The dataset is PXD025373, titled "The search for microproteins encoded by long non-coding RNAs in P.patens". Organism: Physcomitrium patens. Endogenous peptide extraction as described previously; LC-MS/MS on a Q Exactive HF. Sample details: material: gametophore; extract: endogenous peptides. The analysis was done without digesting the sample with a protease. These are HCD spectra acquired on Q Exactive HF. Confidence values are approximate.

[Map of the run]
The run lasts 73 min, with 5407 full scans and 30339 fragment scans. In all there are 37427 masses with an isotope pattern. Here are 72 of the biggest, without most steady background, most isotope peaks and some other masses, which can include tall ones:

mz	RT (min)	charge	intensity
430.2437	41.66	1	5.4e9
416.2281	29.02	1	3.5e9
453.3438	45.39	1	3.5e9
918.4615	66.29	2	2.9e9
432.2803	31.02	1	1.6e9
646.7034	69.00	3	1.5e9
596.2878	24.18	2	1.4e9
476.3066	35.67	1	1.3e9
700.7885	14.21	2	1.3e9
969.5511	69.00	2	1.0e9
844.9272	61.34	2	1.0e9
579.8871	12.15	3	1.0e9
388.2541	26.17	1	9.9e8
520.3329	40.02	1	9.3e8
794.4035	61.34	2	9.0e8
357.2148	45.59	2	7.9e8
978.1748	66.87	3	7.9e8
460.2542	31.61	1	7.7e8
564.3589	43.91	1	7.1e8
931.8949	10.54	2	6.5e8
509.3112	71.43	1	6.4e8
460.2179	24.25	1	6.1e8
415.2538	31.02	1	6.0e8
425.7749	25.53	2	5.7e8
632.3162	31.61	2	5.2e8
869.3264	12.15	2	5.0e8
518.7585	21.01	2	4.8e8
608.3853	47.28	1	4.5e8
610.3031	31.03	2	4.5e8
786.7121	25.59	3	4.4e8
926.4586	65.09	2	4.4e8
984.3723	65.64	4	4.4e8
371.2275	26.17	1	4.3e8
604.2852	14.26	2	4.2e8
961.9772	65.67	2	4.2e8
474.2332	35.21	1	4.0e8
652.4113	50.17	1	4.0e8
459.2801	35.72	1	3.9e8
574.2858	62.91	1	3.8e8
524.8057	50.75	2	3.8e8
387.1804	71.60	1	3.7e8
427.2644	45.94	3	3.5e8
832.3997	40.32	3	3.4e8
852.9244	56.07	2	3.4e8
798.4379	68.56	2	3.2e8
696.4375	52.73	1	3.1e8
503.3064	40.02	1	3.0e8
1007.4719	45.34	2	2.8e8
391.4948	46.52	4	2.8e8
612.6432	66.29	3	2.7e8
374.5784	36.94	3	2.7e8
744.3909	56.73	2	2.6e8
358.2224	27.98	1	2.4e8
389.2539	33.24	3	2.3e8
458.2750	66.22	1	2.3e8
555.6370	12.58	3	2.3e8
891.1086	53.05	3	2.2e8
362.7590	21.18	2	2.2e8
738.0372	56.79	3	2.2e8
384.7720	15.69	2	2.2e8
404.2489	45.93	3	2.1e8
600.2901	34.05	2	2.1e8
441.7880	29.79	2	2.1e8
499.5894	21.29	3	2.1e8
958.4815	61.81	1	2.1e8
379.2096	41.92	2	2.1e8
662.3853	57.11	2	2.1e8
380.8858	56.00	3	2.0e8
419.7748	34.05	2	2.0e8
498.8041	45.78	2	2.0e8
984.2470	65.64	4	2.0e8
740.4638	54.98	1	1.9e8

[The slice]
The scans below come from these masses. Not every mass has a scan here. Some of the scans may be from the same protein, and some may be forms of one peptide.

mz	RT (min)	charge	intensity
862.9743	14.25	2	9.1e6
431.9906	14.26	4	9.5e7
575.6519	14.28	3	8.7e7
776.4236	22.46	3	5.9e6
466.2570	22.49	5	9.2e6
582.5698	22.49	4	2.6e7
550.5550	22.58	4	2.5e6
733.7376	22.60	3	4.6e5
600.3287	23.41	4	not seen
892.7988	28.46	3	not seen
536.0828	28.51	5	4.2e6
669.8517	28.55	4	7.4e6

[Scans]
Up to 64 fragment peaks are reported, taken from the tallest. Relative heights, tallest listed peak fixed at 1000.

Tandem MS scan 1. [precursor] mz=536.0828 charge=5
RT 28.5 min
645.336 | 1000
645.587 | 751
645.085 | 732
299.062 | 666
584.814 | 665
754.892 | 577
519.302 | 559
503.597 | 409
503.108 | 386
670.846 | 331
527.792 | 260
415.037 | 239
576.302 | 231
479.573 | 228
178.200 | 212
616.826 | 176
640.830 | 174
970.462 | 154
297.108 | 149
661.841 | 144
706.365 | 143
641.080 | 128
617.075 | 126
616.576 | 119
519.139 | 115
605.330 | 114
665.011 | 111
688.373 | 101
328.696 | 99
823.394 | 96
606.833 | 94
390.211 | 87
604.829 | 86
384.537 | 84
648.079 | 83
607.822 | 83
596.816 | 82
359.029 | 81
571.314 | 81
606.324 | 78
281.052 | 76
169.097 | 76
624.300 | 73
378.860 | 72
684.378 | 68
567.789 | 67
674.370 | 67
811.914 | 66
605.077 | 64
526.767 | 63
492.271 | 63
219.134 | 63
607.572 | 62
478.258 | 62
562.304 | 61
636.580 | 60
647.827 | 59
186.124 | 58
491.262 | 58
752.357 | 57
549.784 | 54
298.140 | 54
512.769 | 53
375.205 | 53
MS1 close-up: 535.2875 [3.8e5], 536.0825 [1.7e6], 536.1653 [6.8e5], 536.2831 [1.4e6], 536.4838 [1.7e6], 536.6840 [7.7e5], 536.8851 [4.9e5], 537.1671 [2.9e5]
Ranking:
* VNNRSIGKNANPAELKFAQKQAYD (very strong, 99%)
Source protein: Photosystem I reaction center subunit II, chloroplastic (LOC112280092, A0A2K1KTI1)
Fragment assignments:
645.336 | 1000 [?]
645.587 | 751 [?]
645.085 | 732 [?]
299.062 | 666 [?]
584.814 | 665 [b11^2+]
754.892 | 577 [y13^2+]
519.302 | 559 [?]
503.597 | 409 [y13^3+]
503.108 | 386 [?]
670.846 | 331 [y11^2+]
527.792 | 260 [b10^2+]
415.037 | 239 [?]
576.302 | 231 [b11-NH3^2+]
479.573 | 228 [?]
178.200 | 212 [?]
616.826 | 176 [?]
640.830 | 174 [?]
970.462 | 154 [y8]
297.108 | 149 [y2]
661.841 | 144 [y11-H2O^2+]
706.365 | 143 [y12^2+]
641.080 | 128 [?]
617.075 | 126 [?]
616.576 | 119 [?]
519.139 | 115 [?]
605.330 | 114 [?]
665.011 | 111 [y18^3+]
688.373 | 101 [?]
328.696 | 99 [?]
823.394 | 96 [y7]
606.833 | 94 [?]
390.211 | 87 [b11^3+]
604.829 | 86 [?]
384.537 | 84 [?]
648.079 | 83 [?]
607.822 | 83 [?]
596.816 | 82 [?]
359.029 | 81 [?]
571.314 | 81 [?]
606.324 | 78 [y10^2+]
281.052 | 76 [?]
169.097 | 76 [?]
624.300 | 73 [y5]
378.860 | 72 [?]
684.378 | 68 [b6]
567.789 | 67 [?]
674.370 | 67 [?]
811.914 | 66 [y14^2+]
605.077 | 64 [?]
526.767 | 63 [?]
492.271 | 63 [b9^2+]
219.134 | 63 [?]
607.572 | 62 [?]
478.258 | 62 [?]
562.304 | 61 [?]
636.580 | 60 [?]
647.827 | 59 [?]
186.124 | 58 [a2]
491.262 | 58 [int. KQAY]
752.357 | 57 [y6]
549.784 | 54 [y9^2+]
298.140 | 54 [int. PAE]
512.769 | 53 [?]
375.205 | 53 [?]

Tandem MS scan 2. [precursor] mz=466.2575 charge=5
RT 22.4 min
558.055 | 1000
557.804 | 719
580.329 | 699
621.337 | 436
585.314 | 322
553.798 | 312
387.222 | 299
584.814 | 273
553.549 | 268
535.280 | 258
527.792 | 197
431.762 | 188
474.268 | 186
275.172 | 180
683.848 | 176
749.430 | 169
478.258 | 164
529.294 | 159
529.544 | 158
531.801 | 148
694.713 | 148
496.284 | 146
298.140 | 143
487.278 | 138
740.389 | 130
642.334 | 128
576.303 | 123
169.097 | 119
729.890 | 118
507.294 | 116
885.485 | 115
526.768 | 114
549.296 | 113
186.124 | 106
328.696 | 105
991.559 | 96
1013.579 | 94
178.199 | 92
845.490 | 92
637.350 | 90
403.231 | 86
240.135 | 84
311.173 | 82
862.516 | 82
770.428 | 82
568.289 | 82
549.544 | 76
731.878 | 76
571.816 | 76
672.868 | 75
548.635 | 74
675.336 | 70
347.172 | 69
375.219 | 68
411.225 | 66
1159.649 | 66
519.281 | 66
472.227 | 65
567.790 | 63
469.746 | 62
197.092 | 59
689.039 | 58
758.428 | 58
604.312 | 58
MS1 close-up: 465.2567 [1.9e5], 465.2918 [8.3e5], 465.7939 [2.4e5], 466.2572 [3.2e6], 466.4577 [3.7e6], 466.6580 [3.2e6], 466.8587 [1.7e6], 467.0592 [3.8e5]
Relative to scan 1, this peptide measures about 349.13 Da lighter. Shared peaks include that scan's b10^2+ and b11^2+. Moved by the same mass, divided by the ion's charge: scan 1's y5 to 275.17 (y2 here), y6 to 403.23 (y3 here), y7 to 474.27 (y4 here), y8 to 621.34 (y5 here), y9^2+ to 375.22 (y6^2+ here).
Ranking:
* VNNRSIGKNANPAELKFAQKQ (very strong, 99%)
Source protein: Photosystem I reaction center subunit II, chloroplastic (LOC112280092, A0A2K1KTI1)
Fragment assignments:
558.055 | 1000 [?]
557.804 | 719 [?]
580.329 | 699 [y10^2+]
621.337 | 436 [y5]
585.314 | 322 [b11^2+ M+1]
553.798 | 312 [?]
387.222 | 299 [y10^3+]
584.814 | 273 [b11^2+]
553.549 | 268 [?]
535.280 | 258 [?]
527.792 | 197 [b10^2+]
431.762 | 188 [y7^2+]
474.268 | 186 [y4]
275.172 | 180 [y2]
683.848 | 176 [?]
749.430 | 169 [y6]
478.258 | 164 [?]
529.294 | 159 [?]
529.544 | 158 [?]
531.801 | 148 [y9^2+]
694.713 | 148 [?]
496.284 | 146 [y8^2+]
298.140 | 143 [int. PAE]
487.278 | 138 [y8-H2O^2+]
740.389 | 130 [?]
642.334 | 128 [?]
576.303 | 123 [b11-NH3^2+]
169.097 | 119 [int. PA]
729.890 | 118 [y13^2+]
507.294 | 116 [?]
885.485 | 115 [?]
526.768 | 114 [?]
549.296 | 113 [?]
186.124 | 106 [a2]
328.696 | 105 [?]
991.559 | 96 [y8]
1013.579 | 94 [?]
178.199 | 92 [?]
845.490 | 92 [y7-NH3]
637.350 | 90 [y11^2+]
403.231 | 86 [y3]
240.135 | 84 [?]
311.173 | 82 [y5^2+]
862.516 | 82 [y7]
770.428 | 82 [?]
568.289 | 82 [?]
549.544 | 76 [?]
731.878 | 76 [?]
571.816 | 76 [y10-NH3^2+]
672.868 | 75 [y12^2+]
548.635 | 74 [y15^3+]
675.336 | 70 [?]
347.172 | 69 [int. FAQ]
375.219 | 68 [y6^2+]
411.225 | 66 [int. PAEL]
1159.649 | 66 [y10]
519.281 | 66 [b10-NH3^2+]
472.227 | 65 [int. NNRS]
567.790 | 63 [?]
469.746 | 62 [?]
197.092 | 59 [b2-NH3]
689.039 | 58 [?]
758.428 | 58 [?]
604.312 | 58 [y5-NH3]

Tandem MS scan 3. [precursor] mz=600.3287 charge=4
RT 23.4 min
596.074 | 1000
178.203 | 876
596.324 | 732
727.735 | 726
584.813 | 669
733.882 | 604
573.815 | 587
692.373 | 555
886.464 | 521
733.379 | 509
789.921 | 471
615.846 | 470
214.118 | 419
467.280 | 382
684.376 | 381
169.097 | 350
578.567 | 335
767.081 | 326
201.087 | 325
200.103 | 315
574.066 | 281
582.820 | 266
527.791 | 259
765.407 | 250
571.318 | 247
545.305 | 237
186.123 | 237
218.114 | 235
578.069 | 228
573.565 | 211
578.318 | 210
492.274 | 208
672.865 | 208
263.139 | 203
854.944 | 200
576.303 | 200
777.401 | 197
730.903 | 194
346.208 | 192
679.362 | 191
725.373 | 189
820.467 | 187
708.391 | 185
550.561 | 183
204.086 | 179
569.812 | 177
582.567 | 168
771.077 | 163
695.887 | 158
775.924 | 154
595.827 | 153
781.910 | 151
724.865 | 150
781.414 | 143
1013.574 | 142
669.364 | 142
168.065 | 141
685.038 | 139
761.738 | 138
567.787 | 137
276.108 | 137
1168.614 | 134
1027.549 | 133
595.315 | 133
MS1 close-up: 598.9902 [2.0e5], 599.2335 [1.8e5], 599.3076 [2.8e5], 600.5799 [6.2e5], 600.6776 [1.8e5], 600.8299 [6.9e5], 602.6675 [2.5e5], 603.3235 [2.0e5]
Relative to scan 2, this peptide measures about 71.03 Da heavier. The peaks in common include that scan's b10^2+ and b11^2+. Moved by the same mass, divided by the ion's charge: scan 2's y2 to 346.21 (y3 here), y4 to 545.31 (y5 here), y5 to 692.37 (y6 here), y6 to 820.47 (y7 here), y7^2+ to 467.28 (y8^2+ here).
Ranking:
* VNNRSIGKNANPAELKFAQKQA (very strong, 99%)
Source protein: Photosystem I reaction center subunit II, chloroplastic (LOC112280092, A0A2K1KTI1)
Fragment assignments:
596.074 | 1000 [p-NH3^4+]
178.203 | 876 [?]
596.324 | 732 [p-NH3^4+ M+1]
727.735 | 726 [b20^3+]
584.813 | 669 [b11^2+]
733.882 | 604 [b14^2+ M+1]
573.815 | 587 [?]
692.373 | 555 [y6]
886.464 | 521 [?]
733.379 | 509 [b14^2+]
789.921 | 471 [b15^2+]
615.846 | 470 [y11^2+]
214.118 | 419 [b2]
467.280 | 382 [y8^2+]
684.376 | 381 [b6]
169.097 | 350 [int. PA]
578.567 | 335 [?]
767.081 | 326 [y21^3+]
201.087 | 325 [y2-NH3]
200.103 | 315 [y2-H2O]
574.066 | 281 [?]
582.820 | 266 [?]
527.791 | 259 [b10^2+]
765.407 | 250 [y14^2+]
571.318 | 247 [?]
545.305 | 237 [y5]
186.123 | 237 [a2]
218.114 | 235 [y2]
578.069 | 228 [?]
573.565 | 211 [?]
578.318 | 210 [?]
492.274 | 208 [b9^2+]
672.865 | 208 [y12^2+]
263.139 | 203 [?]
854.944 | 200 [?]
576.303 | 200 [b11-NH3^2+]
777.401 | 197 [?]
730.903 | 194 [?]
346.208 | 192 [y3]
679.362 | 191 [?]
725.373 | 189 [b14-NH3^2+ M+1]
820.467 | 187 [y7]
708.391 | 185 [y13^2+]
550.561 | 183 [?]
204.086 | 179 [?]
569.812 | 177 [?]
582.567 | 168 [?]
771.077 | 163 [?]
695.887 | 158 [?]
775.924 | 154 [?]
595.827 | 153 [p-H2O^4+]
781.910 | 151 [b15-NH3^2+ M+1]
724.865 | 150 [b14-NH3^2+]
781.414 | 143 [b15-NH3^2+]
1013.574 | 142 [?]
669.364 | 142 [?]
168.065 | 141 [?]
685.038 | 139 [b19^3+]
761.738 | 138 [?]
567.787 | 137 [?]
276.108 | 137 [?]
1168.614 | 134 [b11]
1027.549 | 133 [?]
595.315 | 133 [?]

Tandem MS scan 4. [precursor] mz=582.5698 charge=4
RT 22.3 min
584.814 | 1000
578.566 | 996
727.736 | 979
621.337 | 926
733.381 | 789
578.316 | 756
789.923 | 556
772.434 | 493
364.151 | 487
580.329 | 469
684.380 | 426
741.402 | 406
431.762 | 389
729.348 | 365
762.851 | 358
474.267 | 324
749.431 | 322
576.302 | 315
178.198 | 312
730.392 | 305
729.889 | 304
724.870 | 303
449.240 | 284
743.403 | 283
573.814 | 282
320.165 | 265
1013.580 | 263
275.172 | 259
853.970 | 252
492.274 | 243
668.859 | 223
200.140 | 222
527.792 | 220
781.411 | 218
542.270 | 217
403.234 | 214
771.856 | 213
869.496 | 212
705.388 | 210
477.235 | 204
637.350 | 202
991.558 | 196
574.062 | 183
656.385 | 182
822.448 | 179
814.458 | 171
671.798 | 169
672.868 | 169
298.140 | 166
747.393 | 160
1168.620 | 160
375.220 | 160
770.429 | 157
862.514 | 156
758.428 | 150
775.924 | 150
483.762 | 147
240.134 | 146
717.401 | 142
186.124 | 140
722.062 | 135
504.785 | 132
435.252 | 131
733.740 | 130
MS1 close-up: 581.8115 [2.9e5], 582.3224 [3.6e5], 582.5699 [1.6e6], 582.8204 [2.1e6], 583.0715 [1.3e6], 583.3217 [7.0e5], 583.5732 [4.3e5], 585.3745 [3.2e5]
The same neutral mass as scan 2, in a different charge state and at about the same time. The peaks in common include scan 2's y6^2+, y7, y7^2+, y8, y10^2+, y11^2+, y12^2+ and y13^2+.
Ranking:
* VNNRSIGKNANPAELKFAQKQ (very strong, 99%)
Source protein: Photosystem I reaction center subunit II, chloroplastic (LOC112280092, A0A2K1KTI1)
Fragment assignments:
584.814 | 1000 [b11^2+]
578.566 | 996 [p-NH3^4+ M+1]
727.736 | 979 [b20^3+]
621.337 | 926 [y5]
733.381 | 789 [b14^2+]
578.316 | 756 [p-NH3^4+]
789.923 | 556 [b15^2+]
772.434 | 493 [?]
364.151 | 487 [?]
580.329 | 469 [y10^2+]
684.380 | 426 [b6]
741.402 | 406 [b7]
431.762 | 389 [y7^2+]
729.348 | 365 [?]
762.851 | 358 [?]
474.267 | 324 [y4]
749.431 | 322 [y6]
576.302 | 315 [b11-NH3^2+]
178.198 | 312 [?]
730.392 | 305 [y13^2+ M+1]
729.889 | 304 [y13^2+]
724.870 | 303 [b14-NH3^2+]
449.240 | 284 [?]
743.403 | 283 [y20^3+]
573.814 | 282 [?]
320.165 | 265 [?]
1013.580 | 263 [?]
275.172 | 259 [y2]
853.970 | 252 [b16^2+]
492.274 | 243 [b9^2+]
668.859 | 223 [b13^2+]
200.140 | 222 [?]
527.792 | 220 [b10^2+]
781.411 | 218 [b15-NH3^2+]
542.270 | 217 [?]
403.234 | 214 [y3]
771.856 | 213 [?]
869.496 | 212 [b8]
705.388 | 210 [y19^3+]
477.235 | 204 [?]
637.350 | 202 [y11^2+]
991.558 | 196 [y8]
574.062 | 183 [?]
656.385 | 182 [a6]
822.448 | 179 [y15^2+]
814.458 | 171 [?]
671.798 | 169 [?]
672.868 | 169 [y12^2+]
298.140 | 166 [int. PAE]
747.393 | 160 [?]
1168.620 | 160 [b11]
375.220 | 160 [y6^2+]
770.429 | 157 [?]
862.514 | 156 [y7]
758.428 | 150 [?]
775.924 | 150 [?]
483.762 | 147 [b9-NH3^2+]
240.134 | 146 [?]
717.401 | 142 [?]
186.124 | 140 [a2]
722.062 | 135 [?]
504.785 | 132 [?]
435.252 | 131 [b8^2+]
733.740 | 130 [?]

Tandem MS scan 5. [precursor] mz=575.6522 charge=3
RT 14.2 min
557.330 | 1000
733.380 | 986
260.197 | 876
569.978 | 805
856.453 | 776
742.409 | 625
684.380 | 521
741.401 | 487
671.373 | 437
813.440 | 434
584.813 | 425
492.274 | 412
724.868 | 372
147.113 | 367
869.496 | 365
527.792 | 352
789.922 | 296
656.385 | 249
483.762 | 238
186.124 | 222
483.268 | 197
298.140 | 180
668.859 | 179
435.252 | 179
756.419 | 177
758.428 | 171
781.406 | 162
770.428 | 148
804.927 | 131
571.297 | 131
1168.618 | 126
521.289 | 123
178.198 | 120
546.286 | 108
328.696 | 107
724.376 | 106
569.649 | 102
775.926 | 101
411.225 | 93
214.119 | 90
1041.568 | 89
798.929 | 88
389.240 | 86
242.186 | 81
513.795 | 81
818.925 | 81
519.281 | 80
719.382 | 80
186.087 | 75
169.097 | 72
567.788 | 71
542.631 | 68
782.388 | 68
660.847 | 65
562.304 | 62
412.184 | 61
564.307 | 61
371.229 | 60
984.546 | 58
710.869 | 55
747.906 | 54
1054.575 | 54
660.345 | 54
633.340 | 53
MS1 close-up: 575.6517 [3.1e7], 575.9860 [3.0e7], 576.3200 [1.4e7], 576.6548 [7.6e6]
Relative to scan 4, this peptide measures about 602.32 Da lighter. Recurring here: scan 4's b8^2+, b9^2+, b10^2+, b11, b11^2+, b13^2+, b14^2+ and b15^2+. Moved by the same mass, divided by the ion's charge: scan 4's y6 to 147.11 (y1 here), y7 to 260.20 (y2 here), y8 to 389.24 (y3 here), y15^2+ to 521.29 (y10^2+ here), y20^3+ to 542.63 (y15^3+ here).
Ranking:
* VNNRSIGKNANPAELK (very strong, 99%)
Source protein: Photosystem I reaction center subunit II, chloroplastic (LOC112280092, A0A2K1KTI1)
Fragment assignments:
557.330 | 1000 [y5]
733.380 | 986 [b14^2+]
260.197 | 876 [y2]
569.978 | 805 [p-NH3^3+]
856.453 | 776 [y8]
742.409 | 625 [y7]
684.380 | 521 [b6]
741.401 | 487 [b7]
671.373 | 437 [y6]
813.440 | 434 [y15^2+]
584.813 | 425 [b11^2+]
492.274 | 412 [b9^2+]
724.868 | 372 [b14-NH3^2+]
147.113 | 367 [y1]
869.496 | 365 [b8]
527.792 | 352 [b10^2+]
789.922 | 296 [b15^2+]
656.385 | 249 [a6]
483.762 | 238 [b9-NH3^2+]
186.124 | 222 [a2]
483.268 | 197 [b9-H2O^2+]
298.140 | 180 [int. PAE]
668.859 | 179 [b13^2+]
435.252 | 179 [b8^2+]
756.419 | 177 [y14^2+]
758.428 | 171 [?]
781.406 | 162 [b15-NH3^2+]
770.428 | 148 [?]
804.927 | 131 [y15-NH3^2+]
571.297 | 131 [b5]
1168.618 | 126 [b11]
521.289 | 123 [y10^2+]
178.198 | 120 [?]
546.286 | 108 [?]
328.696 | 107 [?]
724.376 | 106 [b7-NH3]
569.649 | 102 [p-H2O^3+]
775.926 | 101 [?]
411.225 | 93 [int. PAEL]
214.119 | 90 [b2]
1041.568 | 89 [y10]
798.929 | 88 [?]
389.240 | 86 [y3]
242.186 | 81 [y2-H2O]
513.795 | 81 [?]
818.925 | 81 [?]
519.281 | 80 [b10-NH3^2+]
719.382 | 80 [?]
186.087 | 75 [int. NA]
169.097 | 72 [int. PA]
567.788 | 71 [?]
542.631 | 68 [y15^3+]
782.388 | 68 [?]
660.847 | 65 [b13-NH3^2+ M+1]
562.304 | 62 [?]
412.184 | 61 [int. NPAE]
564.307 | 61 [?]
371.229 | 60 [y3-H2O]
984.546 | 58 [y9]
710.869 | 55 [?]
747.906 | 54 [y14-NH3^2+]
1054.575 | 54 [b10]
660.345 | 54 [b13-NH3^2+]
633.340 | 53 [b12^2+]

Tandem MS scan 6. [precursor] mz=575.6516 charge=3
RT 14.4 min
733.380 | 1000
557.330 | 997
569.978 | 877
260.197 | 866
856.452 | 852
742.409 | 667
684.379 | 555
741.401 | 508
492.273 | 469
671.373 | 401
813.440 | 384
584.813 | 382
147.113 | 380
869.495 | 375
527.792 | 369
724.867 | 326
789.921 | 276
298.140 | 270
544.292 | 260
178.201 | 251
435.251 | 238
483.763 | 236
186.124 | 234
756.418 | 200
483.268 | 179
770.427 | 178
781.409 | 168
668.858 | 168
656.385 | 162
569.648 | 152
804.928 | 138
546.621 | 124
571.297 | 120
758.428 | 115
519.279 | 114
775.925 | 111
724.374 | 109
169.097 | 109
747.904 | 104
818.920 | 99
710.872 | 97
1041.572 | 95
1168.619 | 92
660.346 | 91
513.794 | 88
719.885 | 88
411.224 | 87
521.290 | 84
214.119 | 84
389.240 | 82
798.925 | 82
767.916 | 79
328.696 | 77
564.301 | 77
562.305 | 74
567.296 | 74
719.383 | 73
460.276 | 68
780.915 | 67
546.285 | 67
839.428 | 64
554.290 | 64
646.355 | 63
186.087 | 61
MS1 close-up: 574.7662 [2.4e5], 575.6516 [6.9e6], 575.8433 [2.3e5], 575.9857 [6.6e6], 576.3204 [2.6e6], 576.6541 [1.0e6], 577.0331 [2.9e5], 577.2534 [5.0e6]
Same precursor as scan 5 and at about the same time. Recurring here: that scan's y5, y6, y7, y8, y10, y10^2+, y14^2+ and y15^2+.
Ranking:
* VNNRSIGKNANPAELK (very strong, 99%)
Source protein: Photosystem I reaction center subunit II, chloroplastic (LOC112280092, A0A2K1KTI1)
Fragment assignments:
733.380 | 1000 [b14^2+]
557.330 | 997 [y5]
569.978 | 877 [p-NH3^3+]
260.197 | 866 [y2]
856.452 | 852 [y8]
742.409 | 667 [y7]
684.379 | 555 [b6]
741.401 | 508 [b7]
492.273 | 469 [b9^2+]
671.373 | 401 [y6]
813.440 | 384 [y15^2+]
584.813 | 382 [b11^2+]
147.113 | 380 [y1]
869.495 | 375 [b8]
527.792 | 369 [b10^2+]
724.867 | 326 [b14-NH3^2+]
789.921 | 276 [b15^2+]
298.140 | 270 [int. PAE]
544.292 | 260 [?]
178.201 | 251 [?]
435.251 | 238 [b8^2+]
483.763 | 236 [b9-NH3^2+]
186.124 | 234 [a2]
756.418 | 200 [y14^2+]
483.268 | 179 [b9-H2O^2+]
770.427 | 178 [?]
781.409 | 168 [b15-NH3^2+]
668.858 | 168 [b13^2+]
656.385 | 162 [a6]
569.648 | 152 [p-H2O^3+]
804.928 | 138 [y15-NH3^2+]
546.621 | 124 [?]
571.297 | 120 [b5]
758.428 | 115 [?]
519.279 | 114 [b10-NH3^2+]
775.925 | 111 [?]
724.374 | 109 [b7-NH3]
169.097 | 109 [int. PA]
747.904 | 104 [y14-NH3^2+]
818.920 | 99 [?]
710.872 | 97 [?]
1041.572 | 95 [y10]
1168.619 | 92 [b11]
660.346 | 91 [b13-NH3^2+]
513.794 | 88 [?]
719.885 | 88 [?]
411.224 | 87 [int. PAEL]
521.290 | 84 [y10^2+]
214.119 | 84 [b2]
389.240 | 82 [y3]
798.925 | 82 [?]
767.916 | 79 [?]
328.696 | 77 [?]
564.301 | 77 [?]
562.305 | 74 [?]
567.296 | 74 [?]
719.383 | 73 [?]
460.276 | 68 [y4]
780.915 | 67 [b15-H2O^2+]
546.285 | 67 [?]
839.428 | 64 [y8-NH3]
554.290 | 64 [?]
646.355 | 63 [?]
186.087 | 61 [int. NA]

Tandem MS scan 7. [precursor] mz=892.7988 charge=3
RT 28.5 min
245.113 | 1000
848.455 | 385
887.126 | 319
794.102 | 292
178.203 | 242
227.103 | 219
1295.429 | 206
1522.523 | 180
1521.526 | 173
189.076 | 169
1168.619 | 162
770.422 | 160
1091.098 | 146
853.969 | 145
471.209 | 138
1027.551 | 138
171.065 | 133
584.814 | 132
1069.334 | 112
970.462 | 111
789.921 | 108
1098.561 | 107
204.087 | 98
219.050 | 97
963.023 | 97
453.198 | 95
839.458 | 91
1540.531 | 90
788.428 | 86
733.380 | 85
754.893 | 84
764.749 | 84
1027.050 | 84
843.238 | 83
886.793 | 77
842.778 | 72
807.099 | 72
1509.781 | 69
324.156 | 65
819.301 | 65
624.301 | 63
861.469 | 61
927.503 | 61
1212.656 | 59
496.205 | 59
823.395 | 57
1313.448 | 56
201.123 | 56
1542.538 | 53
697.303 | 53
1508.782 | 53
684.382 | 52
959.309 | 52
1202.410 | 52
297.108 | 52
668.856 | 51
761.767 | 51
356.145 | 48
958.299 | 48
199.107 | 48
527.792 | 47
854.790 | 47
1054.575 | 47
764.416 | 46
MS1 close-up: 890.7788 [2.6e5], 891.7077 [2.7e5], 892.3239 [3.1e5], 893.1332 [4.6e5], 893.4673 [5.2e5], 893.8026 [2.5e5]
The same neutral mass as scan 1, at another charge and at about the same time. Shared peaks include scan 1's b6, b10^2+, b11^2+, y2, y5, y7, y8 and y13^2+.
Ranking:
* VNNRSIGKNANPAELKFAQKQAYD (very strong, 99%)
Source protein: Photosystem I reaction center subunit II, chloroplastic (LOC112280092, A0A2K1KTI1)
Fragment assignments:
245.113 | 1000 [?]
848.455 | 385 [?]
887.126 | 319 [p-NH3^3+]
794.102 | 292 [?]
178.203 | 242 [?]
227.103 | 219 [?]
1295.429 | 206 [?]
1522.523 | 180 [?]
1521.526 | 173 [?]
189.076 | 169 [?]
1168.619 | 162 [b11]
770.422 | 160 [?]
1091.098 | 146 [b20^2+]
853.969 | 145 [b16^2+]
471.209 | 138 [?]
1027.551 | 138 [b19^2+ M+1]
171.065 | 133 [?]
584.814 | 132 [b11^2+]
1069.334 | 112 [?]
970.462 | 111 [y8]
789.921 | 108 [b15^2+]
1098.561 | 107 [y9]
204.087 | 98 [?]
219.050 | 97 [?]
963.023 | 97 [b18^2+]
453.198 | 95 [?]
839.458 | 91 [?]
1540.531 | 90 [?]
788.428 | 86 [?]
733.380 | 85 [b14^2+]
754.893 | 84 [y13^2+]
764.749 | 84 [?]
1027.050 | 84 [b19^2+]
843.238 | 83 [?]
886.793 | 77 [p-H2O^3+]
842.778 | 72 [?]
807.099 | 72 [?]
1509.781 | 69 [y13 M+1]
324.156 | 65 [?]
819.301 | 65 [?]
624.301 | 63 [y5]
861.469 | 61 [?]
927.503 | 61 [b17^2+]
1212.656 | 59 [?]
496.205 | 59 [y4]
823.395 | 57 [y7]
1313.448 | 56 [?]
201.123 | 56 [?]
1542.538 | 53 [?]
697.303 | 53 [?]
1508.782 | 53 [y13]
684.382 | 52 [b6]
959.309 | 52 [?]
1202.410 | 52 [?]
297.108 | 52 [y2]
668.856 | 51 [b13^2+]
761.767 | 51 [?]
356.145 | 48 [?]
958.299 | 48 [?]
199.107 | 48 [?]
527.792 | 47 [b10^2+]
854.790 | 47 [?]
1054.575 | 47 [b10]
764.416 | 46 [?]

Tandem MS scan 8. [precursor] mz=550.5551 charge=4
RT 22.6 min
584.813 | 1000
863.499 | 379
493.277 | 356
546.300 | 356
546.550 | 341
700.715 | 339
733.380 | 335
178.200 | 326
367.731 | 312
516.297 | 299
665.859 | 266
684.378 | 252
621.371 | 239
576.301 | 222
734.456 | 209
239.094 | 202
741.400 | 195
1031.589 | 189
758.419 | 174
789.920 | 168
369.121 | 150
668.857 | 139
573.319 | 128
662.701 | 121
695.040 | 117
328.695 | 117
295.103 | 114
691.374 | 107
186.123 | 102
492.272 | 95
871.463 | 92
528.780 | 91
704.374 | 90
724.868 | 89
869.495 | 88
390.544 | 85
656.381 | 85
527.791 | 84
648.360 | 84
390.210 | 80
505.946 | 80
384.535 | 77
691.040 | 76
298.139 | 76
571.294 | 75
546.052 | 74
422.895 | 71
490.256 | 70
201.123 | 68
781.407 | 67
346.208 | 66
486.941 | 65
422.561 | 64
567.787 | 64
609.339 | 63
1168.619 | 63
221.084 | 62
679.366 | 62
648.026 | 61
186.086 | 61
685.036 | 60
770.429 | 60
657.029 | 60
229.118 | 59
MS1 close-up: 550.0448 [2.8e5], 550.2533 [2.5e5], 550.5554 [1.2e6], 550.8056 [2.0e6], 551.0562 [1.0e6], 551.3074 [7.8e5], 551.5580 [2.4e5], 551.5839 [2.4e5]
Relative to scan 4, this peptide measures about 128.06 Da lighter. Shared peaks include scan 4's b8, b9^2+, b10^2+, b11, b11^2+, b13^2+, b14^2+ and b15^2+. Moved by the same mass, divided by the ion's charge: scan 4's b20^3+ to 685.04 (b19^3+ here), y4 to 346.21 (y3 here), y5 to 493.28 (y4 here), y6 to 621.37 (y5 here), y7 to 734.46 (y6 here).
Ranking:
* VNNRSIGKNANPAELKFAQK (very strong, 99%)
Source protein: Photosystem I reaction center subunit II, chloroplastic (LOC112280092, A0A2K1KTI1)
Fragment assignments:
584.813 | 1000 [b11^2+]
863.499 | 379 [y7]
493.277 | 356 [y4]
546.300 | 356 [p-NH3^4+]
546.550 | 341 [p-NH3^4+ M+1]
700.715 | 339 [y19^3+]
733.380 | 335 [b14^2+]
178.200 | 326 [?]
367.731 | 312 [y6^2+]
516.297 | 299 [y9^2+]
665.859 | 266 [y12^2+]
684.378 | 252 [b6]
621.371 | 239 [y5]
576.301 | 222 [b11-NH3^2+]
734.456 | 209 [y6]
239.094 | 202 [?]
741.400 | 195 [b7]
1031.589 | 189 [y9]
758.419 | 174 [y14^2+]
789.920 | 168 [b15^2+]
369.121 | 150 [?]
668.857 | 139 [b13^2+]
573.319 | 128 [y10^2+]
662.701 | 121 [y18^3+]
695.040 | 117 [?]
328.695 | 117 [?]
295.103 | 114 [?]
691.374 | 107 [?]
186.123 | 102 [a2]
492.272 | 95 [b9^2+]
871.463 | 92 [?]
528.780 | 91 [?]
704.374 | 90 [?]
724.868 | 89 [b14-NH3^2+]
869.495 | 88 [b8]
390.544 | 85 [b11^3+ M+1]
656.381 | 85 [a6]
527.791 | 84 [b10^2+]
648.360 | 84 [?]
390.210 | 80 [b11^3+]
505.946 | 80 [y14^3+]
384.535 | 77 [?]
691.040 | 76 [?]
298.139 | 76 [int. PAE]
571.294 | 75 [b5]
546.052 | 74 [p-H2O^4+]
422.895 | 71 [b12^3+ M+1]
490.256 | 70 [?]
201.123 | 68 [int. SI]
781.407 | 67 [b15-NH3^2+]
346.208 | 66 [y3]
486.941 | 65 [y13^3+]
422.561 | 64 [b12^3+]
567.787 | 64 [?]
609.339 | 63 [?]
1168.619 | 63 [b11]
221.084 | 62 [?]
679.366 | 62 [?]
648.026 | 61 [?]
186.086 | 61 [int. NA]
685.036 | 60 [b19^3+]
770.429 | 60 [?]
657.029 | 60 [?]
229.118 | 59 [?]

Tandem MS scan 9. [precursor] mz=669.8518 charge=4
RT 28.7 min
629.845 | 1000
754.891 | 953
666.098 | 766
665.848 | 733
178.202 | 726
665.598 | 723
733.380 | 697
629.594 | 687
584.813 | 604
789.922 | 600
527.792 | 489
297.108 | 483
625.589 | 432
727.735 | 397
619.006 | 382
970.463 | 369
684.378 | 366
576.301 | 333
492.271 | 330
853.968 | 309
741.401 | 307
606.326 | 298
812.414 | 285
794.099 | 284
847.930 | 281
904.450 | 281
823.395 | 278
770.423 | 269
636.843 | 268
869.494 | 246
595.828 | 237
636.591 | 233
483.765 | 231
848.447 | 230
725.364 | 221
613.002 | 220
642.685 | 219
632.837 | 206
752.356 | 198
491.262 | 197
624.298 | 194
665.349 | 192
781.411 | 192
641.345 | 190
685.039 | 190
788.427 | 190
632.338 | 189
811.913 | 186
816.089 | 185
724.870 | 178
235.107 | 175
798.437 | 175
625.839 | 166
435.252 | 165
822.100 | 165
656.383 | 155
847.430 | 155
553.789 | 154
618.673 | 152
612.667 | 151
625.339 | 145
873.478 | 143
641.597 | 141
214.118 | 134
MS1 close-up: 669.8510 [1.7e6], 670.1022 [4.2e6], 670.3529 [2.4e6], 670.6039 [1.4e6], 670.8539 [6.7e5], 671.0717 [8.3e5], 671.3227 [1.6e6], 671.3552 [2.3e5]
The same neutral mass as scan 1, in a different charge state and at about the same time. The peaks in common include scan 1's y2, y5, y6, y7, y8, y10^2+, y13^2+ and y14^2+.
Ranking:
* VNNRSIGKNANPAELKFAQKQAYD (very strong, 99%)
Source protein: Photosystem I reaction center subunit II, chloroplastic (LOC112280092, A0A2K1KTI1)
Fragment assignments:
629.845 | 1000 [?]
754.891 | 953 [y13^2+]
666.098 | 766 [p-NH3^4+ M+2]
665.848 | 733 [p-NH3^4+ M+1]
178.202 | 726 [?]
665.598 | 723 [p-NH3^4+]
733.380 | 697 [b14^2+]
629.594 | 687 [?]
584.813 | 604 [b11^2+]
789.922 | 600 [b15^2+]
527.792 | 489 [b10^2+]
297.108 | 483 [y2]
625.589 | 432 [?]
727.735 | 397 [b20^3+]
619.006 | 382 [?]
970.463 | 369 [y8]
684.378 | 366 [b6]
576.301 | 333 [b11-NH3^2+]
492.271 | 330 [b9^2+]
853.968 | 309 [b16^2+]
741.401 | 307 [b7]
606.326 | 298 [y10^2+]
812.414 | 285 [y14^2+ M+1]
794.099 | 284 [b22^3+]
847.930 | 281 [y15^2+ M+1]
904.450 | 281 [y16^2+]
823.395 | 278 [y7]
770.423 | 269 [b21^3+]
636.843 | 268 [?]
869.494 | 246 [b8]
595.828 | 237 [?]
636.591 | 233 [?]
483.765 | 231 [b9-NH3^2+]
848.447 | 230 [b23^3+]
725.364 | 221 [?]
613.002 | 220 [?]
642.685 | 219 [?]
632.837 | 206 [?]
752.356 | 198 [y6]
491.262 | 197 [int. KQAY]
624.298 | 194 [y5]
665.349 | 192 [p-H2O^4+]
781.411 | 192 [b15-NH3^2+]
641.345 | 190 [?]
685.039 | 190 [b19^3+]
788.427 | 190 [?]
632.338 | 189 [?]
811.913 | 186 [y14^2+]
816.089 | 185 [?]
724.870 | 178 [b14-NH3^2+]
235.107 | 175 [int. AY]
798.437 | 175 [?]
625.839 | 166 [?]
435.252 | 165 [b8^2+]
822.100 | 165 [?]
656.383 | 155 [a6]
847.430 | 155 [y15^2+]
553.789 | 154 [?]
618.673 | 152 [b17^3+]
612.667 | 151 [?]
625.339 | 145 [?]
873.478 | 143 [?]
641.597 | 141 [?]
214.118 | 134 [b2]

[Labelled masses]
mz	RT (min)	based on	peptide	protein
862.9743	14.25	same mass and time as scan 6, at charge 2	VNNRSIGKNANPAELK	Photosystem I reaction center subunit II, chloroplastic (A0A2K1KTI1)
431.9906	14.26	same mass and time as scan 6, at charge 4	VNNRSIGKNANPAELK	Photosystem I reaction center subunit II, chloroplastic (A0A2K1KTI1)
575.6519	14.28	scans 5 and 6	VNNRSIGKNANPAELK	Photosystem I reaction center subunit II, chloroplastic (A0A2K1KTI1)
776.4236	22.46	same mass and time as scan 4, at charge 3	VNNRSIGKNANPAELKFAQKQ	Photosystem I reaction center subunit II, chloroplastic (A0A2K1KTI1)
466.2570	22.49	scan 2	VNNRSIGKNANPAELKFAQKQ	Photosystem I reaction center subunit II, chloroplastic (A0A2K1KTI1)
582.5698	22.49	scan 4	VNNRSIGKNANPAELKFAQKQ	Photosystem I reaction center subunit II, chloroplastic (A0A2K1KTI1)
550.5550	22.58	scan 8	VNNRSIGKNANPAELKFAQK	Photosystem I reaction center subunit II, chloroplastic (A0A2K1KTI1)
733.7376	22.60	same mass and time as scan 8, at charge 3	VNNRSIGKNANPAELKFAQK	Photosystem I reaction center subunit II, chloroplastic (A0A2K1KTI1)
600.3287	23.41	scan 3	VNNRSIGKNANPAELKFAQKQA	Photosystem I reaction center subunit II, chloroplastic (A0A2K1KTI1)
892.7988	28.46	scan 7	VNNRSIGKNANPAELKFAQKQAYD	Photosystem I reaction center subunit II, chloroplastic (A0A2K1KTI1)
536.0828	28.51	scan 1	VNNRSIGKNANPAELKFAQKQAYD	Photosystem I reaction center subunit II, chloroplastic (A0A2K1KTI1)
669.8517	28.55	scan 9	VNNRSIGKNANPAELKFAQKQAYD	Photosystem I reaction center subunit II, chloroplastic (A0A2K1KTI1)

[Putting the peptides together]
- Scans 1, 2, 3, 4, 5, 6, 7, 8 and 9: 5 peptides of Photosystem I reaction center subunit II, chloroplastic (LOC112280092, A0A2K1KTI1). These scans cover residues 193-216 of its 217 residues.